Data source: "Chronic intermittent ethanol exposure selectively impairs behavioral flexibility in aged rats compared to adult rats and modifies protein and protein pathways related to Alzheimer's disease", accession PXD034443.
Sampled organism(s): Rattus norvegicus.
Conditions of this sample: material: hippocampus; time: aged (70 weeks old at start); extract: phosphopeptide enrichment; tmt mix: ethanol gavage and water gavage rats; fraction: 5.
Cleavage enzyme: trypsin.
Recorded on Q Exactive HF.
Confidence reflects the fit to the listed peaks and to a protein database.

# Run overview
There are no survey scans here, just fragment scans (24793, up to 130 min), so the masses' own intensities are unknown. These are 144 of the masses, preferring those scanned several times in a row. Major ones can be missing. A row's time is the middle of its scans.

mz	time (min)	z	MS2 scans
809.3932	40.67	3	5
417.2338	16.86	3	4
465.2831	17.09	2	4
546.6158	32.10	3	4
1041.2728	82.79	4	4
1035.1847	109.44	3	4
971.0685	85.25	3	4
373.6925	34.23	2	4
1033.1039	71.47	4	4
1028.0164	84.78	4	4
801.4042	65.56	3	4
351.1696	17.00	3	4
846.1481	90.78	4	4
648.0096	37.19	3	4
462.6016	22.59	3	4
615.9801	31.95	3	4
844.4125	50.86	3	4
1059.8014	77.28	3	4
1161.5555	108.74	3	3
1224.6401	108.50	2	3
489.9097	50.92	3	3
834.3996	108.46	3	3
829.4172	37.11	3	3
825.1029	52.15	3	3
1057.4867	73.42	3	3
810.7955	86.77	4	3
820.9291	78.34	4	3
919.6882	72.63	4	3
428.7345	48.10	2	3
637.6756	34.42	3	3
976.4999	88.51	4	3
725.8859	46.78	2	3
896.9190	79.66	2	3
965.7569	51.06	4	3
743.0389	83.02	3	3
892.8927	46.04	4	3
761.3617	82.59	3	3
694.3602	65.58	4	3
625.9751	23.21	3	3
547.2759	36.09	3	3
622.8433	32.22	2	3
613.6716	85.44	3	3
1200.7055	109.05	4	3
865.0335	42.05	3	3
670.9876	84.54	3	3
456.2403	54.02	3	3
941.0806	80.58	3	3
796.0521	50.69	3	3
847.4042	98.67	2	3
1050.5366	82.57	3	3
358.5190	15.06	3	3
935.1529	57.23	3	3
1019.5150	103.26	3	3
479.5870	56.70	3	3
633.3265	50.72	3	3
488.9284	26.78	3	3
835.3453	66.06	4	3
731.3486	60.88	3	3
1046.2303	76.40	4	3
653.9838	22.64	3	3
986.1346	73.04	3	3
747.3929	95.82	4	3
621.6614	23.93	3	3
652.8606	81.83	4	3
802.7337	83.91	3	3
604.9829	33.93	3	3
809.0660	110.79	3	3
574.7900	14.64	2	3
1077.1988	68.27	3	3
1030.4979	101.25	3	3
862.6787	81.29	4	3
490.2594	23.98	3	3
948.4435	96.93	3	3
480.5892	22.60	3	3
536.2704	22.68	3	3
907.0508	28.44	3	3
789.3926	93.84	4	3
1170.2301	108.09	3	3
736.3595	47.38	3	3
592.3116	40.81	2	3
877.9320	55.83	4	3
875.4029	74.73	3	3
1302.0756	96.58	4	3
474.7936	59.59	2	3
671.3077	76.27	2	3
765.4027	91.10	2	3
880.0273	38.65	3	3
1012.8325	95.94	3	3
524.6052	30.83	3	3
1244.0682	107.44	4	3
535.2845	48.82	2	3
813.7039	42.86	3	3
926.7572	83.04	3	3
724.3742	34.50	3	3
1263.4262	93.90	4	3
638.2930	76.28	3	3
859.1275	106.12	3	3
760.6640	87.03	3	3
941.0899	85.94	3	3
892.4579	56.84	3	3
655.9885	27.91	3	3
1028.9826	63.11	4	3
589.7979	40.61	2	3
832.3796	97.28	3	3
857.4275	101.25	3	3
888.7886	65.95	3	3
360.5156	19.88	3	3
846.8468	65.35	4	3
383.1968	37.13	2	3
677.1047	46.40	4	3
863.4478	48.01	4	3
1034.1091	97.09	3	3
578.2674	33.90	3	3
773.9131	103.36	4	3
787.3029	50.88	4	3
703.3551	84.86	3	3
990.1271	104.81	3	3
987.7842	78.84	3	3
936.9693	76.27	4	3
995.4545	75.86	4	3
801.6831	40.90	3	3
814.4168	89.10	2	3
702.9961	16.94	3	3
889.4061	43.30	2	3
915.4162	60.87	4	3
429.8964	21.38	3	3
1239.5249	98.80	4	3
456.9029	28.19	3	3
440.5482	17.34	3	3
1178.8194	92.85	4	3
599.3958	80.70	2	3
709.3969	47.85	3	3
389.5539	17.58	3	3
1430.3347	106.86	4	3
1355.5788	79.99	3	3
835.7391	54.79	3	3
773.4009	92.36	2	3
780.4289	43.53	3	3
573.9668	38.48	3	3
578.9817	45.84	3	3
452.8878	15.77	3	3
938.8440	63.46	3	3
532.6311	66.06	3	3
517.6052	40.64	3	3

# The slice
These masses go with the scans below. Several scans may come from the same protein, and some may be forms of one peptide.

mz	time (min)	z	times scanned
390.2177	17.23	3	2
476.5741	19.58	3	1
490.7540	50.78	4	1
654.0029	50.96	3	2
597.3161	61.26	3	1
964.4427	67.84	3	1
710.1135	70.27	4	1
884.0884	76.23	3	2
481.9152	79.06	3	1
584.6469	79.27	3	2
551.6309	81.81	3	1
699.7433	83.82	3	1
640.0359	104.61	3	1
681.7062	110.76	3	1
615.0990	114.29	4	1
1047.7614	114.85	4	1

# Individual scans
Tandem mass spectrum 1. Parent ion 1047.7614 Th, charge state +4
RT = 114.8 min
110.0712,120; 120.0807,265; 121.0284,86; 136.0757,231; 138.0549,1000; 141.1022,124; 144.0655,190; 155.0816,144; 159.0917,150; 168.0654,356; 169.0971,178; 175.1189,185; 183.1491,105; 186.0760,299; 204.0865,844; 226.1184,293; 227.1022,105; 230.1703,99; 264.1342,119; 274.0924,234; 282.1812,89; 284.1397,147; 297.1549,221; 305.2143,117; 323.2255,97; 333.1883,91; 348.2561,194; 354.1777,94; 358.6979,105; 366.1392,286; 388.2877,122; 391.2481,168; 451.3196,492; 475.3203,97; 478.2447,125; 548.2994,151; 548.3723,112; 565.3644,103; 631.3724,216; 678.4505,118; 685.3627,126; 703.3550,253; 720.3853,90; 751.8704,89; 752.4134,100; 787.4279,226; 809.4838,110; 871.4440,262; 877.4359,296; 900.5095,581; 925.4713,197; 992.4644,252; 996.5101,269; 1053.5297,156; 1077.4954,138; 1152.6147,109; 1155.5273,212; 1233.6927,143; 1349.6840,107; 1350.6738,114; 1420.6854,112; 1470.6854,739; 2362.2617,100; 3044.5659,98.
Fragment assignments: y1 +R 175.1189; y3 +AS 333.1883; y8 877.4359; y9 +D 992.4644; y10 +Y 1155.5273; y13 +PAF 1470.6854; b2 +(tmtpro)-GI 475.3203; b6 925.4713; b7 +A 996.5101; b8 +G 1053.5297; b11 +PAQ 1349.6840; y6-H2O 685.3627; b4-H3PO4 631.3724; AGP internal 226.1184; PAQ internal 297.1549; GPAQ internal 354.1777; PPPW internal 478.2447; PPPWPQ internal 703.3550; F immonium 120.0807; Y immonium 136.0757; W immonium 159.0917; intact tag 305.2143
Peptide: (tmtpro)-GISS(ph)PVAGPAQPPPWPQPAPWSQPAFYDSSEQIASR - more likely than not; or (tmtpro)-GIS(ph)SPVAGPAQPPPWPQPAPWSQPAFYDSSEQIASR - less likely
Too few site-determining ions to place the modification firmly.
From: Synaptopodin-2 (Synpo2, D4A702)

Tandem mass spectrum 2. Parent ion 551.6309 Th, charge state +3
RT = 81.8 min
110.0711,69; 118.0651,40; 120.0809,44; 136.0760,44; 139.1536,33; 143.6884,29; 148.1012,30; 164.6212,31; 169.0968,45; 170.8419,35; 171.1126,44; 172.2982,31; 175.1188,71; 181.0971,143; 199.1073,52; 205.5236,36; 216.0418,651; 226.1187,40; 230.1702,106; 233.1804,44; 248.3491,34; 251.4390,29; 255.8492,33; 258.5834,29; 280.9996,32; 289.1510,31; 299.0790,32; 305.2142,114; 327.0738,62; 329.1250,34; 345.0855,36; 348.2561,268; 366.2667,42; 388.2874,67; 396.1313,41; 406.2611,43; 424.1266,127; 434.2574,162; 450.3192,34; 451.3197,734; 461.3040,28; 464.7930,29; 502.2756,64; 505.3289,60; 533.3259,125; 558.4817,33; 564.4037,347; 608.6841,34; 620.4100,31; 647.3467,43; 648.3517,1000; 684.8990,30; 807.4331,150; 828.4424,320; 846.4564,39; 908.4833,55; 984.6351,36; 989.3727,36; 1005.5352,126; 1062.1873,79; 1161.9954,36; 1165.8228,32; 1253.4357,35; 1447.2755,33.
Fragment assignments: y1 +K(tmtpro) 451.3197; y2 +I 564.4037; y3 +Y(ph) 807.4331; y4 +T 908.4833; y5 +P 1005.5352; b1 +(tmtpro)-E 434.2574; b2 +V 533.3259; b3 +D 648.3517; b5 +PT 846.4564; b5-H2O 828.4424; a1 406.2611; a2 505.3289; PT-CO internal 171.1126; PT-H2O internal 181.0971; PT internal 199.1073; TY(ph)-H2O internal 327.0738; TY(ph) internal 345.0855; Y immonium 136.0760; Y(ph) immonium 216.0418; intact tag 305.2142
Peptide: (tmtpro)-EVDPTY(ph)IK(tmtpro) - almost certain
From: Ephrin type-B receptor 6 (Ephb6, P0C0K7)

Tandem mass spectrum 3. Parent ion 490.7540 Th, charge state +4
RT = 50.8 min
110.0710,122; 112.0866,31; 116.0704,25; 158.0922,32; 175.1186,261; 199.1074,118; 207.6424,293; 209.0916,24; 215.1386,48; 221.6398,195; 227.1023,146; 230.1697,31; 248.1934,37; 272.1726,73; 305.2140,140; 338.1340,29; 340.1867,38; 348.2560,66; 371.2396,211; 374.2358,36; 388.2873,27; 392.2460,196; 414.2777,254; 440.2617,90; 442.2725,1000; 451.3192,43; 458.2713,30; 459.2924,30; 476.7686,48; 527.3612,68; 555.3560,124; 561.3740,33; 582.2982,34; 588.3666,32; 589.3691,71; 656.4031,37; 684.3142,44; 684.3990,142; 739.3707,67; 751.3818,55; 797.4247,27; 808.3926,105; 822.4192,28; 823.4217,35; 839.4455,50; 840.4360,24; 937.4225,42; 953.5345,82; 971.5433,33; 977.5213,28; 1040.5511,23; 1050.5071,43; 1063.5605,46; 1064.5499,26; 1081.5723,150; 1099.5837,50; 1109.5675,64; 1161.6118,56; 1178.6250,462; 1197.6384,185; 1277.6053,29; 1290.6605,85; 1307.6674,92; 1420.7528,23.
Fragment assignments: y1 +R 175.1186; y3 +PV 371.2396; y8 937.4225; y9 +L 1050.5071; b1 +(tmtpro)-H 442.2725; b1^2 221.6398; b2 +I 555.3560; b3 +E 684.3990; y1-NH3 158.0922; y4-H3PO4 440.2617; y8-H3PO4 839.4455; y9-H3PO4^2 476.7686; y10-H3PO4 1081.5723; y11-H3PO4 1178.6250; y12-H3PO4 1307.6674; y13-H3PO4 1420.7528; a1 414.2777; a2 527.3612; a3 656.4031; EP-CO internal 199.1074; EP-H2O internal 209.0916; EP internal 227.1023; IEP internal 340.1867; H immonium 110.0710; R-NH3 immonium 112.0866; intact tag 305.2140
Peptide: (tmtpro)-HIEPELAGRDS(ph)PVR - almost certain
From: CCZ1 homolog, vacuolar protein trafficking and biogenesis associated (Ccz1, A0A0G2JUB1)

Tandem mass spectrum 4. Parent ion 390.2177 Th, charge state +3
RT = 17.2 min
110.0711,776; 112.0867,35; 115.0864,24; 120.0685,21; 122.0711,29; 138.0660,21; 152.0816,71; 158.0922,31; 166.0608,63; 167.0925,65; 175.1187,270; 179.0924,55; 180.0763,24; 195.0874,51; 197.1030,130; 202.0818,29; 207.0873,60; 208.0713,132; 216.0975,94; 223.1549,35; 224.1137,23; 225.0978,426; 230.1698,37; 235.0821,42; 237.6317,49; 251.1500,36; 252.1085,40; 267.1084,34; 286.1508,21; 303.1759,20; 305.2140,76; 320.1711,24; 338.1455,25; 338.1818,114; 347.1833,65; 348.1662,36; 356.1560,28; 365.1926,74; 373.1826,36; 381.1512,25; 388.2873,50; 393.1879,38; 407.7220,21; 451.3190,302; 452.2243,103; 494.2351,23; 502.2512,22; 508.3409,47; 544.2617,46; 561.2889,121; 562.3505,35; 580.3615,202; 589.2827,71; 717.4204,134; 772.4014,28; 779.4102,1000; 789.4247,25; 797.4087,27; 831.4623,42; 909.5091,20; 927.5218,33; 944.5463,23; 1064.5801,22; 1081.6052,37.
Fragment assignments: y1 +K(tmtpro) 451.3190; y2 +E 580.3615; y3 +H 717.4204; y4 +N 831.4623; y5 +L 944.5463; y6 +H 1081.6052; b2 +SH 225.0978; b3 +L 338.1818; b4 +N 452.2243; b5 +H 589.2827; y2-H2O 562.3505; y4-NH3^2 407.7220; y5-NH3 927.5218; y6-NH3 1064.5801; b2-H2O 207.0873; b3-H2O 320.1711; a2 197.1030; a5 561.2889; HL-CO internal 223.1549; NH-CO internal 224.1137; HL internal 251.1500; NH internal 252.1085; HE internal 267.1084; HLN internal 365.1926; NHE internal 381.1512; LNHE internal 494.2351; HLNH internal 502.2512; H immonium 110.0711; intact tag 305.2140
Peptide: SHLNHEK(tmtpro) - almost certain
From: Malic enzyme (Me3, A0A0G2K4C6)

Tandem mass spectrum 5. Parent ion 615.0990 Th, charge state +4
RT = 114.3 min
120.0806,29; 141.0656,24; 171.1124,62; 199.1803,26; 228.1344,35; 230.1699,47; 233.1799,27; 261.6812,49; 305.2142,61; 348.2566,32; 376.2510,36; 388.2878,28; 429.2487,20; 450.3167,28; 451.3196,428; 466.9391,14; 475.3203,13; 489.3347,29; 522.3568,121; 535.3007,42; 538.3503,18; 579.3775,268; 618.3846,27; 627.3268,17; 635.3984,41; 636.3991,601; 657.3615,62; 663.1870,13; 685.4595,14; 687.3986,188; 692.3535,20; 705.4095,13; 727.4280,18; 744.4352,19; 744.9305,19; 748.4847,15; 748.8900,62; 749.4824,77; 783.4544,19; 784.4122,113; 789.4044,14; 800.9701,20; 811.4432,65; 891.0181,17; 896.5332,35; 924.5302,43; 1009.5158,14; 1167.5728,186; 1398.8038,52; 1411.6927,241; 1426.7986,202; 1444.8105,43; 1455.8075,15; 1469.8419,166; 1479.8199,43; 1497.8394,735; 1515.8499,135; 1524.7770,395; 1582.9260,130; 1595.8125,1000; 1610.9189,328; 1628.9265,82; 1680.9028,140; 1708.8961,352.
Fragment assignments: y1 +K(tmtpro) 451.3196; y2 +A 522.3568; y2^2 261.6812; y3 +G 579.3775; y4 +G 636.3991; y5 +L 749.4824; b1 +(tmtpro)-A 376.2510; b2 +L 489.3347; b7 1167.5728; b9 +PF 1411.6927; b10 +L 1524.7770; b11 +A 1595.8125; b12 +I 1708.8961; y4-H2O 618.3846; b4-H3PO4 687.3986; b7-H3PO4^2 535.3007; b9-H3PO4^2 657.3615; b10-H3PO4 1426.7986; b11-H3PO4 1497.8394; b11-H2O^2 789.4044; b12-H3PO4 1610.9189; b14-H3PO4^2 891.0181; a1 348.2566; a12 1680.9028; LG internal 171.1124; LGG internal 228.1344; PFLA internal 429.2487; PERPF internal 627.3268; F immonium 120.0806; intact tag 305.2142
Peptide: (tmtpro)-ALES(ph)PERPFLAILGGAK(tmtpro) - almost certain
From: Phosphoglycerate kinase 1 (Pgk1, P16617)

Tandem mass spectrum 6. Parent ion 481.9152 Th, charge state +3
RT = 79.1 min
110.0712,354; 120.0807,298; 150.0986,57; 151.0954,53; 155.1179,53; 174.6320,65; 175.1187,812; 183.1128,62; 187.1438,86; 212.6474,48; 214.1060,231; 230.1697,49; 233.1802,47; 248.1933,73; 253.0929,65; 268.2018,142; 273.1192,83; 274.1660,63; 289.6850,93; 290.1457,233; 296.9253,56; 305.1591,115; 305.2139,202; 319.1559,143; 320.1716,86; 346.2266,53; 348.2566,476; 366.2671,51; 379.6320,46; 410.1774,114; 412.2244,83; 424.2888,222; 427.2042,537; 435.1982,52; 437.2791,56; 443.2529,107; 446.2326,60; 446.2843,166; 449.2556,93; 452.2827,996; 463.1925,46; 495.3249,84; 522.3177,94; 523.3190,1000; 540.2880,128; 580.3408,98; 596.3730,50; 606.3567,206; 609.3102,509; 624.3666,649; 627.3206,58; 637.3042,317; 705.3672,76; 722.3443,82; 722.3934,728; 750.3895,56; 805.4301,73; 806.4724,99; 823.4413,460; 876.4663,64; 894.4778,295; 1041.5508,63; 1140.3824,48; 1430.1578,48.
Fragment assignments: y1 +R 175.1187; y2 +D 290.1457; y3 +H 427.2042; y3^2 214.1060; y4 +L 540.2880; b1 +(tmtpro)-F 452.2827; b2 +A 523.3190; b3 +T 624.3666; y2-NH3 273.1192; y3-NH3 410.1774; y5-H3PO4 609.3102; y5-H3PO4^2 305.1591; y6-H3PO4 722.3934; y7-H3PO4 823.4413; y7-H3PO4^2 412.2244; y8-H3PO4 894.4778; b3-H2O 606.3567; b5-H3PO4 806.4724; a1 424.2888; a2 495.3249; a3 596.3730; parent-H3PO4^3 449.2556; HD internal 253.0929; H immonium 110.0712; F immonium 120.0807; intact tag 305.2139
Peptide: (tmtpro)-FATLS(ph)LHDR - almost certain
From: WD repeat domain 20 (Wdr20, A0A8I6A891)

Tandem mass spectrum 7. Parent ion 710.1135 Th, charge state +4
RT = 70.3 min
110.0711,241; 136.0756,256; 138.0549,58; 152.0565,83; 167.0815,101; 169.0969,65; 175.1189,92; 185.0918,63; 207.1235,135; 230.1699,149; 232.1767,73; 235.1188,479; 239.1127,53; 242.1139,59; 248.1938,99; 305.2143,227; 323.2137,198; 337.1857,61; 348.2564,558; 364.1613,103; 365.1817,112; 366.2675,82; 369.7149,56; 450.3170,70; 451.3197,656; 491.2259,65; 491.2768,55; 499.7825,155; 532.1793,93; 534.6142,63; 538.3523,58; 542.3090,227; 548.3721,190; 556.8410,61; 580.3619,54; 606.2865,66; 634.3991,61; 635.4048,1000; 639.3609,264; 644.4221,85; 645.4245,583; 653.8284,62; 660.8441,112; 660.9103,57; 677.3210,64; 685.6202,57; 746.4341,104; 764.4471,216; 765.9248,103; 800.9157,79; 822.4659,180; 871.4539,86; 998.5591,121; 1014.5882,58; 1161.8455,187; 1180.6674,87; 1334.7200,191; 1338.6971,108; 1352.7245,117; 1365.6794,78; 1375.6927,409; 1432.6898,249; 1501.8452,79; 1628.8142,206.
Fragment assignments: y1 +K(tmtpro) 451.3197; y2 +S 538.3523; y3 +P 635.4048; y4 +E 764.4471; y6 +PH 998.5591; y6^2 499.7825; b2 +(tmtpro)-AN(deam) 491.2768; y4-H2O 746.4341; b8-H3PO4 1432.6898; b10-H3PO4 1628.8142; b11-H3PO4^2 871.4539; a1 348.2564; parent-H3PO4^4 685.6202; GSP internal 242.1139; PHE internal 364.1613; H immonium 110.0711; intact tag 305.2143
Peptide: (tmtpro)-AN(deam)S(ph)K(tmtpro)S(ph)EGSPVLPHEPSK(tmtpro) - more likely than not
From: non-specific serine/threonine protein kinase (Tnik, A0A0G2K490), if the peptide is right

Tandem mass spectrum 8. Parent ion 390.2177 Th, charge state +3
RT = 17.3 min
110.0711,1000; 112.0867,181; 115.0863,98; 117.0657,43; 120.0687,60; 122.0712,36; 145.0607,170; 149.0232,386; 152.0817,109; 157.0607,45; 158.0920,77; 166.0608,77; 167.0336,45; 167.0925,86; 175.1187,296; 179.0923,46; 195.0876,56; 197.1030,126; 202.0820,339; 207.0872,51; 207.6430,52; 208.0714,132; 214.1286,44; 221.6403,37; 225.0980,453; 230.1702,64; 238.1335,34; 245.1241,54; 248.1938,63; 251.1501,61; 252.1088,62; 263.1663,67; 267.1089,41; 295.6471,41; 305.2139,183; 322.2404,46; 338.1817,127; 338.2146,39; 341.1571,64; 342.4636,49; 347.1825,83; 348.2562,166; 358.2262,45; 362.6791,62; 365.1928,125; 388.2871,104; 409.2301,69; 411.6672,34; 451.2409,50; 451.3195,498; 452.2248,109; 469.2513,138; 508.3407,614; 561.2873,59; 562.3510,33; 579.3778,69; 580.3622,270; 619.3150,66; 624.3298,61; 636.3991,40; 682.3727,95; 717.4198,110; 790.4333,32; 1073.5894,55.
The same precursor as scan 4 and at about the same time. Shared peaks include that scan's b2, b3, b4, y1, y2 and y3.
Fragment assignments: y1 +K(tmtpro) 451.3195; y2 +E 580.3622; y3 +H 717.4198; b2 +SH 225.0980; b3 +L 338.1817; b4 +N 452.2248; y2-H2O 562.3510; b2-H2O 207.0872; a2 197.1030; HLN internal 365.1928; H immonium 110.0711; intact tag 305.2139
Peptide: SHLNHEK(tmtpro) - almost certain
From: Malic enzyme (Me3, A0A0G2K4C6)

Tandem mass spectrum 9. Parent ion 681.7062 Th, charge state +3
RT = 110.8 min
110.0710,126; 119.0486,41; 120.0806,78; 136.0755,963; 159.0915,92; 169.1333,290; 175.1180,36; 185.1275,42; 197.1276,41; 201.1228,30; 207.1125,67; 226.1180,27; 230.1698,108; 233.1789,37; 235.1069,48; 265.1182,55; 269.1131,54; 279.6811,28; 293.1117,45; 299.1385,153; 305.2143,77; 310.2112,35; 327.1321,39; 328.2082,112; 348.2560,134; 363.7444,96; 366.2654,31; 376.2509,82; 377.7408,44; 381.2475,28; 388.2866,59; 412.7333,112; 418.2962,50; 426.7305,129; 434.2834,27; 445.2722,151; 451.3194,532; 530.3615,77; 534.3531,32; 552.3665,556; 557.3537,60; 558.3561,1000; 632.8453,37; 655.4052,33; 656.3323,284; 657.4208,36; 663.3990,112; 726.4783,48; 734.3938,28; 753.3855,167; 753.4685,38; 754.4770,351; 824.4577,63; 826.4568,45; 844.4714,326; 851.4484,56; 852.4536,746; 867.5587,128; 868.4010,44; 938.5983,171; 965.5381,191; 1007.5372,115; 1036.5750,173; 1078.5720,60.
Fragment assignments: y1 +K(tmtpro) 451.3194; y2 +T 552.3665; y4 +YE 844.4714; y5 +Y 1007.5372; y6 +A 1078.5720; b1 +(tmtpro)-A 376.2509; b3 +S(ph)I 656.3323; b4 +P 753.3855; b5 +V 852.4536; b6 +I 965.5381; b7 +A 1036.5750; y2-H2O 534.3531; y3-H2O 663.3990; y4-H2O 826.4568; b2-H3PO4 445.2722; b3-H3PO4 558.3561; b4-H3PO4 655.4052; b5-H3PO4 754.4770; b6-H3PO4 867.5587; b7-H3PO4 938.5983; a1 348.2560; a5 824.4577; PV-CO internal 169.1333; IA internal 185.1275; PV internal 197.1276; AY-CO internal 207.1125; AY internal 235.1069; YE-CO internal 265.1182; YE internal 293.1117; YY-CO internal 299.1385; IPV internal 310.2112; YY internal 327.1321; PVIA internal 381.2475; Y immonium 136.0755; intact tag 305.2143
Peptide: (tmtpro)-AS(ph)IPVIAYYETK(tmtpro) - almost certain
From: Adenylate kinase 5 (Ak5, A0A8I6GL77)

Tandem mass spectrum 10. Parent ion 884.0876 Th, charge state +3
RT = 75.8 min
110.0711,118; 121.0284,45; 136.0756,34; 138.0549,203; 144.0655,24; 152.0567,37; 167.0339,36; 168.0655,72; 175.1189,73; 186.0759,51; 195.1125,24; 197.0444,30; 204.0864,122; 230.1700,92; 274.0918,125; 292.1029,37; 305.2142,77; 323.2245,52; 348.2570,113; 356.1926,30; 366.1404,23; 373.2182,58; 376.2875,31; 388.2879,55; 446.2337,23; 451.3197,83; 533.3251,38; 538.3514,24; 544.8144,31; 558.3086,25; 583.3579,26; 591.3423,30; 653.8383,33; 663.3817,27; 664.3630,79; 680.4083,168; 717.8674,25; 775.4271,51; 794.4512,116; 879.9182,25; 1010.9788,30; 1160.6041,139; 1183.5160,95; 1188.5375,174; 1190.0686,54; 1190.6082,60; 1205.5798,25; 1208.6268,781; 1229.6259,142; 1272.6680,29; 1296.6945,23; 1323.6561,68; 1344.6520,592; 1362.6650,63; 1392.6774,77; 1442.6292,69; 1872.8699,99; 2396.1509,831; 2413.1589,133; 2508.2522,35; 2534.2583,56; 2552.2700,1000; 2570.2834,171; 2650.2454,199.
Fragment assignments: y1 +R 175.1189; y3 +PT 373.2182; y5 +PL 583.3579; y6 +P 680.4083; y7 +N 794.4512; y11 1208.6268; y12 +D 1323.6561; b2 +(tmtpro)-VE 533.3251; b3 +M 664.3630; b7 1160.6041; b9 +S(ph)D 1442.6292; y3-NH3 356.1926; y6-NH3 663.3817; y11-H2O 1190.6082; y13-H3PO4 1392.6774; b8-H3PO4 1229.6259; b9-H3PO4 1344.6520; b13-H3PO4^2 879.9182; b14-H3PO4 1872.8699; a1 376.2875; parent 2650.2454; intact tag 305.2142
Peptide: (tmtpro)-VEMPRQN(deam)S(ph)DPTSENPPLPTR - more likely than not; or (tmtpro)-VEMPRQ(deam)NS(ph)DPTSENPPLPTR - less likely
From: non-specific serine/threonine protein kinase (Tnik, A0A0G2K490)

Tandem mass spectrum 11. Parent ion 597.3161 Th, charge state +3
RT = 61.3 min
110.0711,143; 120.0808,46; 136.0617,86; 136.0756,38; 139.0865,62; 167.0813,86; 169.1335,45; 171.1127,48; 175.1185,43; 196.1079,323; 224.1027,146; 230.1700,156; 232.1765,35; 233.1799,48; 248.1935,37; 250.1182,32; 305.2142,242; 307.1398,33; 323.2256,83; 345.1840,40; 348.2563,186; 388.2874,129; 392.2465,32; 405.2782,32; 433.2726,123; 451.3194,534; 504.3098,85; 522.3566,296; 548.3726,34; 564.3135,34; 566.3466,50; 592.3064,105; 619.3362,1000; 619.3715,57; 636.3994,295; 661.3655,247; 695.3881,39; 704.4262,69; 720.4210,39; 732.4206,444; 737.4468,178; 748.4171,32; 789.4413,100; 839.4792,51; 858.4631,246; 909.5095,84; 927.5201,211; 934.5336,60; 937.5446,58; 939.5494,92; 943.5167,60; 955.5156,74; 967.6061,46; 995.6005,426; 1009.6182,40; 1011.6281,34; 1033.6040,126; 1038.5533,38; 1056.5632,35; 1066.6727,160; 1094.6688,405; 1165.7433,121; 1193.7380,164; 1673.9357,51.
Fragment assignments: y1 +K(tmtpro) 451.3194; y2 +A 522.3566; y3 +N 636.3994; y4 +T 737.4468; b1 +(tmtpro)-Q 433.2726; b2 +A 504.3098; b3 +D 619.3362; b4 +I 732.4206; b5 +G 789.4413; y3-NH3 619.3715; y4-NH3 720.4210; b6-H3PO4 858.4631; b7-H3PO4 955.5156; b8-H3PO4 1056.5632; a1 405.2782; a4 704.4262; IG internal 171.1127; intact tag 305.2142
Peptide: (tmtpro)-QADIGS(ph)PTNAK(tmtpro) - almost certain
From: Synaptopodin-2 (Synpo2, D4A702)

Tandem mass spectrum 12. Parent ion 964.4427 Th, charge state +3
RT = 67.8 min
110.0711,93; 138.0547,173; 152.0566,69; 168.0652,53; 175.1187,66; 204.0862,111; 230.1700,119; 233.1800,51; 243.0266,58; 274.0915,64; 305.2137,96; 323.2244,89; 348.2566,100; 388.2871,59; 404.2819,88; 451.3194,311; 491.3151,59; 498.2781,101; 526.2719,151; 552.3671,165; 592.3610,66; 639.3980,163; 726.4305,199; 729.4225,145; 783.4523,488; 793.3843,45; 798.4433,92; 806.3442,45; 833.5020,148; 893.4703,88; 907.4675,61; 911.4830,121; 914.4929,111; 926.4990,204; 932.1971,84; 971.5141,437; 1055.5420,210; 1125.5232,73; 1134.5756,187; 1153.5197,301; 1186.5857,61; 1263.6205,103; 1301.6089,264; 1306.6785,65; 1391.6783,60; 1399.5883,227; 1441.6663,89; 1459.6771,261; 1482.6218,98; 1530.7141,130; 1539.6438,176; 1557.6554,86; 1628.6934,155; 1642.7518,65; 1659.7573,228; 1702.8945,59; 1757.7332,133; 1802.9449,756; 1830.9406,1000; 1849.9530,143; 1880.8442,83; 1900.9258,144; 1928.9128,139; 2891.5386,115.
Fragment assignments: y1 +K(tmtpro) 451.3194; y2 +T 552.3671; y3 +S 639.3980; y4 +S 726.4305; y5 +G 783.4523; y6 +M 914.4929; y7 +G 971.5141; y8 +Y 1134.5756; y9 +E 1263.6205; y11 +GA 1391.6783; b1 +(tmtpro)-V 404.2819; b2 +S 491.3151; b3 +T 592.3610; b4 +H 729.4225; b7 +S(ph)QE 1153.5197; b9 +MD 1399.5883; b11 +TG 1557.6554; b12 +A 1628.6934; b13 +E 1757.7332; b5-H3PO4 798.4433; b6-H3PO4 926.4990; b7-H3PO4 1055.5420; b8-H3PO4 1186.5857; b9-H3PO4 1301.6089; b10-H2O 1482.6218; b11-H3PO4 1459.6771; b11-H2O 1539.6438; b12-H3PO4 1530.7141; b12-NH3^2 806.3442; b13-H3PO4 1659.7573; a7 1125.5232; H immonium 110.0711; intact tag 305.2137
Peptide: (tmtpro)-VSTHS(ph)QEMDTGAEYGMGSSTK(tmtpro) - almost certain
From: non-specific serine/threonine protein kinase (Tnik, A0A0G2K490)

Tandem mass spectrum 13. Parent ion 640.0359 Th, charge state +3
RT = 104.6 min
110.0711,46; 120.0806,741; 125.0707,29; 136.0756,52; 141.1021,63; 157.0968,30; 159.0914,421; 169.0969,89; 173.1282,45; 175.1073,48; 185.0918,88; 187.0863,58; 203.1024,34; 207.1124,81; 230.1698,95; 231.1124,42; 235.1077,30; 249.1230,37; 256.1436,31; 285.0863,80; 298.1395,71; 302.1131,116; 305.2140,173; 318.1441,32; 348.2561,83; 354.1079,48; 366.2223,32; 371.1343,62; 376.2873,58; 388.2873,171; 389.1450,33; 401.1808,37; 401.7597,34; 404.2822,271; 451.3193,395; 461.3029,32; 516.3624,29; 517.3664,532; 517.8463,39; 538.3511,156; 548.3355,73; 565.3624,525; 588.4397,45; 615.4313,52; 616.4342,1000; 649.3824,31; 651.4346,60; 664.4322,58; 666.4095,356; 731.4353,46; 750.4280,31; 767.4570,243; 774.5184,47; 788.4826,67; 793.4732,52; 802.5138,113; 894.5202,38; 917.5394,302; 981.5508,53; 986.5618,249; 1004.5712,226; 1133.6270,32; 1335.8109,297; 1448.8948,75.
Fragment assignments: y1 +K(tmtpro) 451.3193; y2 +N 565.3624; y3 +T 666.4095; y4 +T 767.4570; b1 +(tmtpro)-V 404.2822; b2 +I 517.3664; b3 +V 616.4342; b4 +W 802.5138; b5 +D 917.5394; b6 +S 1004.5712; y2-NH3 548.3355; y3-NH3 649.3824; y4-NH3 750.4280; b6-H2O 986.5618; b7-H2O 1133.6270; a1 376.2873; a3 588.4397; a4 774.5184; TT-CO internal 175.1073; TT-H2O internal 185.0918; TT internal 203.1024; SF-CO internal 207.1124; FT-H2O internal 231.1124; SF internal 235.1077; FT internal 249.1230; WD internal 302.1131; WDS-H2O internal 371.1343; WDS internal 389.1450; VWD internal 401.1808; F immonium 120.0806; W immonium 159.0914; intact tag 305.2140
Peptide: (tmtpro)-VIVWDSFTTNK(tmtpro) - almost certain
From: Guanine nucleotide-binding protein subunit beta-5 (Gnb5, P62882)

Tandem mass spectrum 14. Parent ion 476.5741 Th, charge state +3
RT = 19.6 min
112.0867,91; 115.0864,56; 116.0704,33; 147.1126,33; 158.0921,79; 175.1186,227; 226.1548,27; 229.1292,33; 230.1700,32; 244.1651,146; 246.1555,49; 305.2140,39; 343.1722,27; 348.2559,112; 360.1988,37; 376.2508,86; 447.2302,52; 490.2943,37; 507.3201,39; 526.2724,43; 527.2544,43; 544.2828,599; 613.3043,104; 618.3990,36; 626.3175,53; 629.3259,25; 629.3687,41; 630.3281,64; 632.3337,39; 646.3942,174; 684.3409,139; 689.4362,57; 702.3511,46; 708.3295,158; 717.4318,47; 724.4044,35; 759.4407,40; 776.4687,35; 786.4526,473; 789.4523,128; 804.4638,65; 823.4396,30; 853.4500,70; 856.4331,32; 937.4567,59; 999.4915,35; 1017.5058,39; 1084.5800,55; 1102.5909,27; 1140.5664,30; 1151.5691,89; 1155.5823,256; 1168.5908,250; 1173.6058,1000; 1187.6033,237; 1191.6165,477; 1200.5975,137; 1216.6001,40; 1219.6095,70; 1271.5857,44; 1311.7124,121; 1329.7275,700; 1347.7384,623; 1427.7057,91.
Fragment assignments: y1 +R 175.1186; y2 +A 246.1555; y3 +N 360.1988; y4 +S 447.2302; y5 +P 544.2828; b1 +(tmtpro)-A 376.2508; b2 +N 490.2943; b3 +R 646.3942; b4 +A 717.4318; y1-NH3 158.0921; y2-NH3 229.1292; y3-NH3 343.1722; y5-H2O 526.2724; y5-NH3 527.2544; y6-H3PO4 613.3043; y7-H3PO4 684.3409; b3-NH3 629.3687; b5-H3PO4 786.4526; b8-H3PO4 1084.5800; a1 348.2559; a3 618.3990; a4 689.4362; parent 1427.7057; R-NH3 immonium 112.0867; intact tag 305.2140
Peptide: (tmtpro)-ANRAS(ph)PSNAR - almost certain
From: Chromodomain Y-like protein (Cdyl, Q6AYK9)

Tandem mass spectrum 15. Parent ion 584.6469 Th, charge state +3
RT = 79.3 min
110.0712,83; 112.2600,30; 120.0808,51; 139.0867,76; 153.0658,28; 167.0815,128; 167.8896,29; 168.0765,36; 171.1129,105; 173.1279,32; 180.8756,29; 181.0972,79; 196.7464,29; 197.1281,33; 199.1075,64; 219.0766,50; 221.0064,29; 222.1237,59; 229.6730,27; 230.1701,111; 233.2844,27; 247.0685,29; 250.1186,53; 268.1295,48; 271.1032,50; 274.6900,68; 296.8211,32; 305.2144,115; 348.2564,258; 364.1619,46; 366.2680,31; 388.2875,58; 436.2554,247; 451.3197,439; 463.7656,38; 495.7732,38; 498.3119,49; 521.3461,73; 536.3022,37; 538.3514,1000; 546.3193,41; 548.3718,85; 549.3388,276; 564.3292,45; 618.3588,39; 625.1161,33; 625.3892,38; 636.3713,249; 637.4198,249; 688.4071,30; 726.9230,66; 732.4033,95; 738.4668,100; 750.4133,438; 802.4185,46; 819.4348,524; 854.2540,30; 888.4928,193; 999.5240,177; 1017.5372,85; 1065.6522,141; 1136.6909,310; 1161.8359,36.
Fragment assignments: y1 +K(tmtpro) 451.3197; y2 +S 538.3514; y3 +V 637.4198; y4 +T 738.4668; b1 +(tmtpro)-M 436.2554; b2 +L 549.3388; b3 +S 636.3713; b4 +N 750.4133; b3-H2O 618.3588; b4-H2O 732.4033; b5-H3PO4 819.4348; b7-H3PO4 1017.5372; a2 521.3461; PT-CO internal 171.1129; PT-H2O internal 181.0972; PT internal 199.1075; intact tag 305.2144
Peptide: (tmtpro)-MLSNS(ph)PTVSK(tmtpro) - almost certain
From: IQ motif containing E (Iqce, A0ABK0M2F5)

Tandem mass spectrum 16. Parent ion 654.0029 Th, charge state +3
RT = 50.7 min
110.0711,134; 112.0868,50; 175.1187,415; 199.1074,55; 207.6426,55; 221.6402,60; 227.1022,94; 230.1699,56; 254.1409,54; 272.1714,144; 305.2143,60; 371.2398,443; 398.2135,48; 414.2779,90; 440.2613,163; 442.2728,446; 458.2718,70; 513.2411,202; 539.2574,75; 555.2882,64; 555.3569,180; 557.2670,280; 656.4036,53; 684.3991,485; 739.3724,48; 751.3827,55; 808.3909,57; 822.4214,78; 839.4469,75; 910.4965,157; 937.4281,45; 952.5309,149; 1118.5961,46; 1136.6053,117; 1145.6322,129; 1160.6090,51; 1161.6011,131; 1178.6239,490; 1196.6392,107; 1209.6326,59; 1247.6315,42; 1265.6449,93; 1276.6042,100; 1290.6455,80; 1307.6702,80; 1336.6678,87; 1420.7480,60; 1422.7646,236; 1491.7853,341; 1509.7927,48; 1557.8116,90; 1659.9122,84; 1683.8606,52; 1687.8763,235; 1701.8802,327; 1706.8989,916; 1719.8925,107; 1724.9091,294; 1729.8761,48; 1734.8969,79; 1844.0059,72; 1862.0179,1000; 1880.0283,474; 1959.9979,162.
Same neutral mass as scan 3, at another charge and at about the same time. Recurring here: that scan's b1, b1^2, b2, b3, y1, y3 and y8.
Fragment assignments: y1 +R 175.1187; y3 +PV 371.2398; y8 937.4281; y11 +PEL 1276.6042; b1 +(tmtpro)-H 442.2728; b1^2 221.6402; b2 +I 555.3569; b3 +E 684.3991; b5 +PE 910.4965; b10 1422.7646; y4-H3PO4 440.2613; y5-H3PO4 555.2882; y8-H3PO4 839.4469; y9-H3PO4 952.5309; y11-H3PO4 1178.6239; y12-H3PO4 1307.6702; y13-H3PO4 1420.7480; b11-H3PO4 1491.7853; a1 414.2779; a3 656.4036; parent 1959.9979; EP-CO internal 199.1074; EP internal 227.1022; H immonium 110.0711; R-NH3 immonium 112.0868; intact tag 305.2143
Peptide: (tmtpro)-HIEPELAGRDS(ph)PVR - almost certain
From: CCZ1 homolog, vacuolar protein trafficking and biogenesis associated (Ccz1, A0A0G2JUB1)

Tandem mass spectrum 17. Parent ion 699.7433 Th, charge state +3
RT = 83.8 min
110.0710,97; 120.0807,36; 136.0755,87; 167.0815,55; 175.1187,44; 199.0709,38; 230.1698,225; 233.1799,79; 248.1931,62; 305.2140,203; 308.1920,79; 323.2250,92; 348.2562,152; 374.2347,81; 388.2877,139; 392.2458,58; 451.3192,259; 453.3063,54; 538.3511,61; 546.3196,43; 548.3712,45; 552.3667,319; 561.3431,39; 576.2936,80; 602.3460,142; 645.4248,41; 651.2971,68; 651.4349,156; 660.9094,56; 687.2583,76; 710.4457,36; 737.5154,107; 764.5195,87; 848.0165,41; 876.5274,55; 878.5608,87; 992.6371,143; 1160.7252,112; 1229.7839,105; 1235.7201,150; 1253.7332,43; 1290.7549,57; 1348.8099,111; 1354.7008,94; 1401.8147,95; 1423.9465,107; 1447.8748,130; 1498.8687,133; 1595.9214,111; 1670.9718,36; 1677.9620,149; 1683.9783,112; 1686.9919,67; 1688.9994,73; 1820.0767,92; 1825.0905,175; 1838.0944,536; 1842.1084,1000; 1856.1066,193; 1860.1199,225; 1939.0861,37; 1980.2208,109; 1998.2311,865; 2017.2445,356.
Fragment assignments: y1 +K(tmtpro) 451.3192; y2 +T 552.3667; y3 +V 651.4349; y4 +L 764.5195; y5 +N 878.5608; y7 +K(tmtpro)L 1423.9465; b1 +(tmtpro)-S 392.2458; b3-H3PO4 576.2936; b5-H3PO4^2 561.3431; b6-H3PO4 1235.7201; b7-H3PO4 1348.8099; b8-H3PO4 1447.8748; intact tag 305.2140
Peptide: (tmtpro)-SS(ph)DK(tmtpro)LNLVTK(tmtpro) - highly likely; or (tmtpro)-S(ph)SDK(tmtpro)LNLVTK(tmtpro) - less likely
Too few site-determining ions to place the modification firmly.
From: WD repeat domain 20 (Wdr20, A0A8I6A891)

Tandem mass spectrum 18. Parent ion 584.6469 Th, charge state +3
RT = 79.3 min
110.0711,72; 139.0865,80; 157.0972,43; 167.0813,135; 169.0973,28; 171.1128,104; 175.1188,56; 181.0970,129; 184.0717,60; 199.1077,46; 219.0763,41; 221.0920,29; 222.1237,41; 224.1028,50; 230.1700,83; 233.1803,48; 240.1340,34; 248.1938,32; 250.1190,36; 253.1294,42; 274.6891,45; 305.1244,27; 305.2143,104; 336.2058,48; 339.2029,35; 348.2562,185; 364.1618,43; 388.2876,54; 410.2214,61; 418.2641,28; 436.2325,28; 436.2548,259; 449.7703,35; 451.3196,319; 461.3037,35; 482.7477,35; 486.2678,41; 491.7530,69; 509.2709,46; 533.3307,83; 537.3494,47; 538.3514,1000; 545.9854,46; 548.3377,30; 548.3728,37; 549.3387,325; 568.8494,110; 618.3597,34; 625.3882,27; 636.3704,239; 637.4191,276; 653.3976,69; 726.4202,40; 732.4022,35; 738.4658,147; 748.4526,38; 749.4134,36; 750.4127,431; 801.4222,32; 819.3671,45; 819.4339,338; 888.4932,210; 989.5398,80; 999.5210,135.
Same precursor as scan 15 and at about the same time. Recurring here: scan 15's b1, b2, b3, b4, y1, y2, y3 and y4.
Fragment assignments: y1 +K(tmtpro) 451.3196; y2 +S 538.3514; y3 +V 637.4191; y4 +T 738.4658; y5^2 +P 418.2641; b1 +(tmtpro)-M 436.2548; b2 +L 549.3387; b3 +S 636.3704; b4 +N 750.4127; b3-H2O 618.3597; b4-H2O 732.4022; b5-H3PO4 819.4339; PT-CO internal 171.1128; PT-H2O internal 181.0970; PT internal 199.1077; intact tag 305.2143
Peptide: (tmtpro)-MLSNS(ph)PTVSK(tmtpro) - almost certain
From: IQ motif containing E (Iqce, A0ABK0M2F5)

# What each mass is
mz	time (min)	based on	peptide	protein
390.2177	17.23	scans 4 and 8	SHLNHEK(tmtpro)	Me3
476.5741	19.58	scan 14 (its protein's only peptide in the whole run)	(tmtpro)-ANRAS(ph)PSNAR	Cdyl (rests on one peptide)
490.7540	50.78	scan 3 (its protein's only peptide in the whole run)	(tmtpro)-HIEPELAGRDS(ph)PVR	Ccz1 (rests on one peptide)
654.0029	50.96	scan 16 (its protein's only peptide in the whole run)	(tmtpro)-HIEPELAGRDS(ph)PVR	Ccz1 (rests on one peptide)
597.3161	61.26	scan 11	(tmtpro)-QADIGS(ph)PTNAK(tmtpro)	Synpo2
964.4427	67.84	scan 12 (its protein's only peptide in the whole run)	(tmtpro)-VSTHS(ph)QEMDTGAEYGMGSSTK(tmtpro)	Tnik (rests on one peptide)
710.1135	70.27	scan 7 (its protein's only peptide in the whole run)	(tmtpro)-AN(deam)S(ph)K(tmtpro)S(ph)EGSPVLPHEPSK(tmtpro) (uncertain)	Tnik, if the peptide is right (rests on one peptide)
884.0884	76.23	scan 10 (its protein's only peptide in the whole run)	(tmtpro)-VEMPRQN(deam)S(ph)DPTSENPPLPTR (uncertain)	Tnik (rests on one peptide)
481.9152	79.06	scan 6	(tmtpro)-FATLS(ph)LHDR	Wdr20
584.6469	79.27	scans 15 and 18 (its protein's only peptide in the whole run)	(tmtpro)-MLSNS(ph)PTVSK(tmtpro)	Iqce (rests on one peptide)
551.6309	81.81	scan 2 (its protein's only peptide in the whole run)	(tmtpro)-EVDPTY(ph)IK(tmtpro)	Ephb6 (rests on one peptide)
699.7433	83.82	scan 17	(tmtpro)-SS(ph)DK(tmtpro)LNLVTK(tmtpro) (site uncertain)	Wdr20
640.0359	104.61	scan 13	(tmtpro)-VIVWDSFTTNK(tmtpro)	Gnb5
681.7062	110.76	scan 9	(tmtpro)-AS(ph)IPVIAYYETK(tmtpro)	Ak5
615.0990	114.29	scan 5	(tmtpro)-ALES(ph)PERPFLAILGGAK(tmtpro)	Pgk1
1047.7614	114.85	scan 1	(tmtpro)-GISS(ph)PVAGPAQPPPWPQPAPWSQPAFYDSSEQIASR (site uncertain)	Synpo2

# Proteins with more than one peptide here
- Scans 1 and 11: 2 peptides of Synaptopodin-2 (Synpo2, D4A702). These scans cover residues 630-665 and 1009-1019 of its 1262 residues.
- Scans 6 and 17: 2 peptides of WD repeat domain 20 (Wdr20, A0A8I6A891). These scans cover residues 535-543 and 565-574 of its 643 residues.
- Scans 10 and 12: 2 peptides of non-specific serine/threonine protein kinase (Tnik, A0A0G2K490). These scans cover residues 633-652 and 950-970 of its 1360 residues. Scan 7 may belong here too.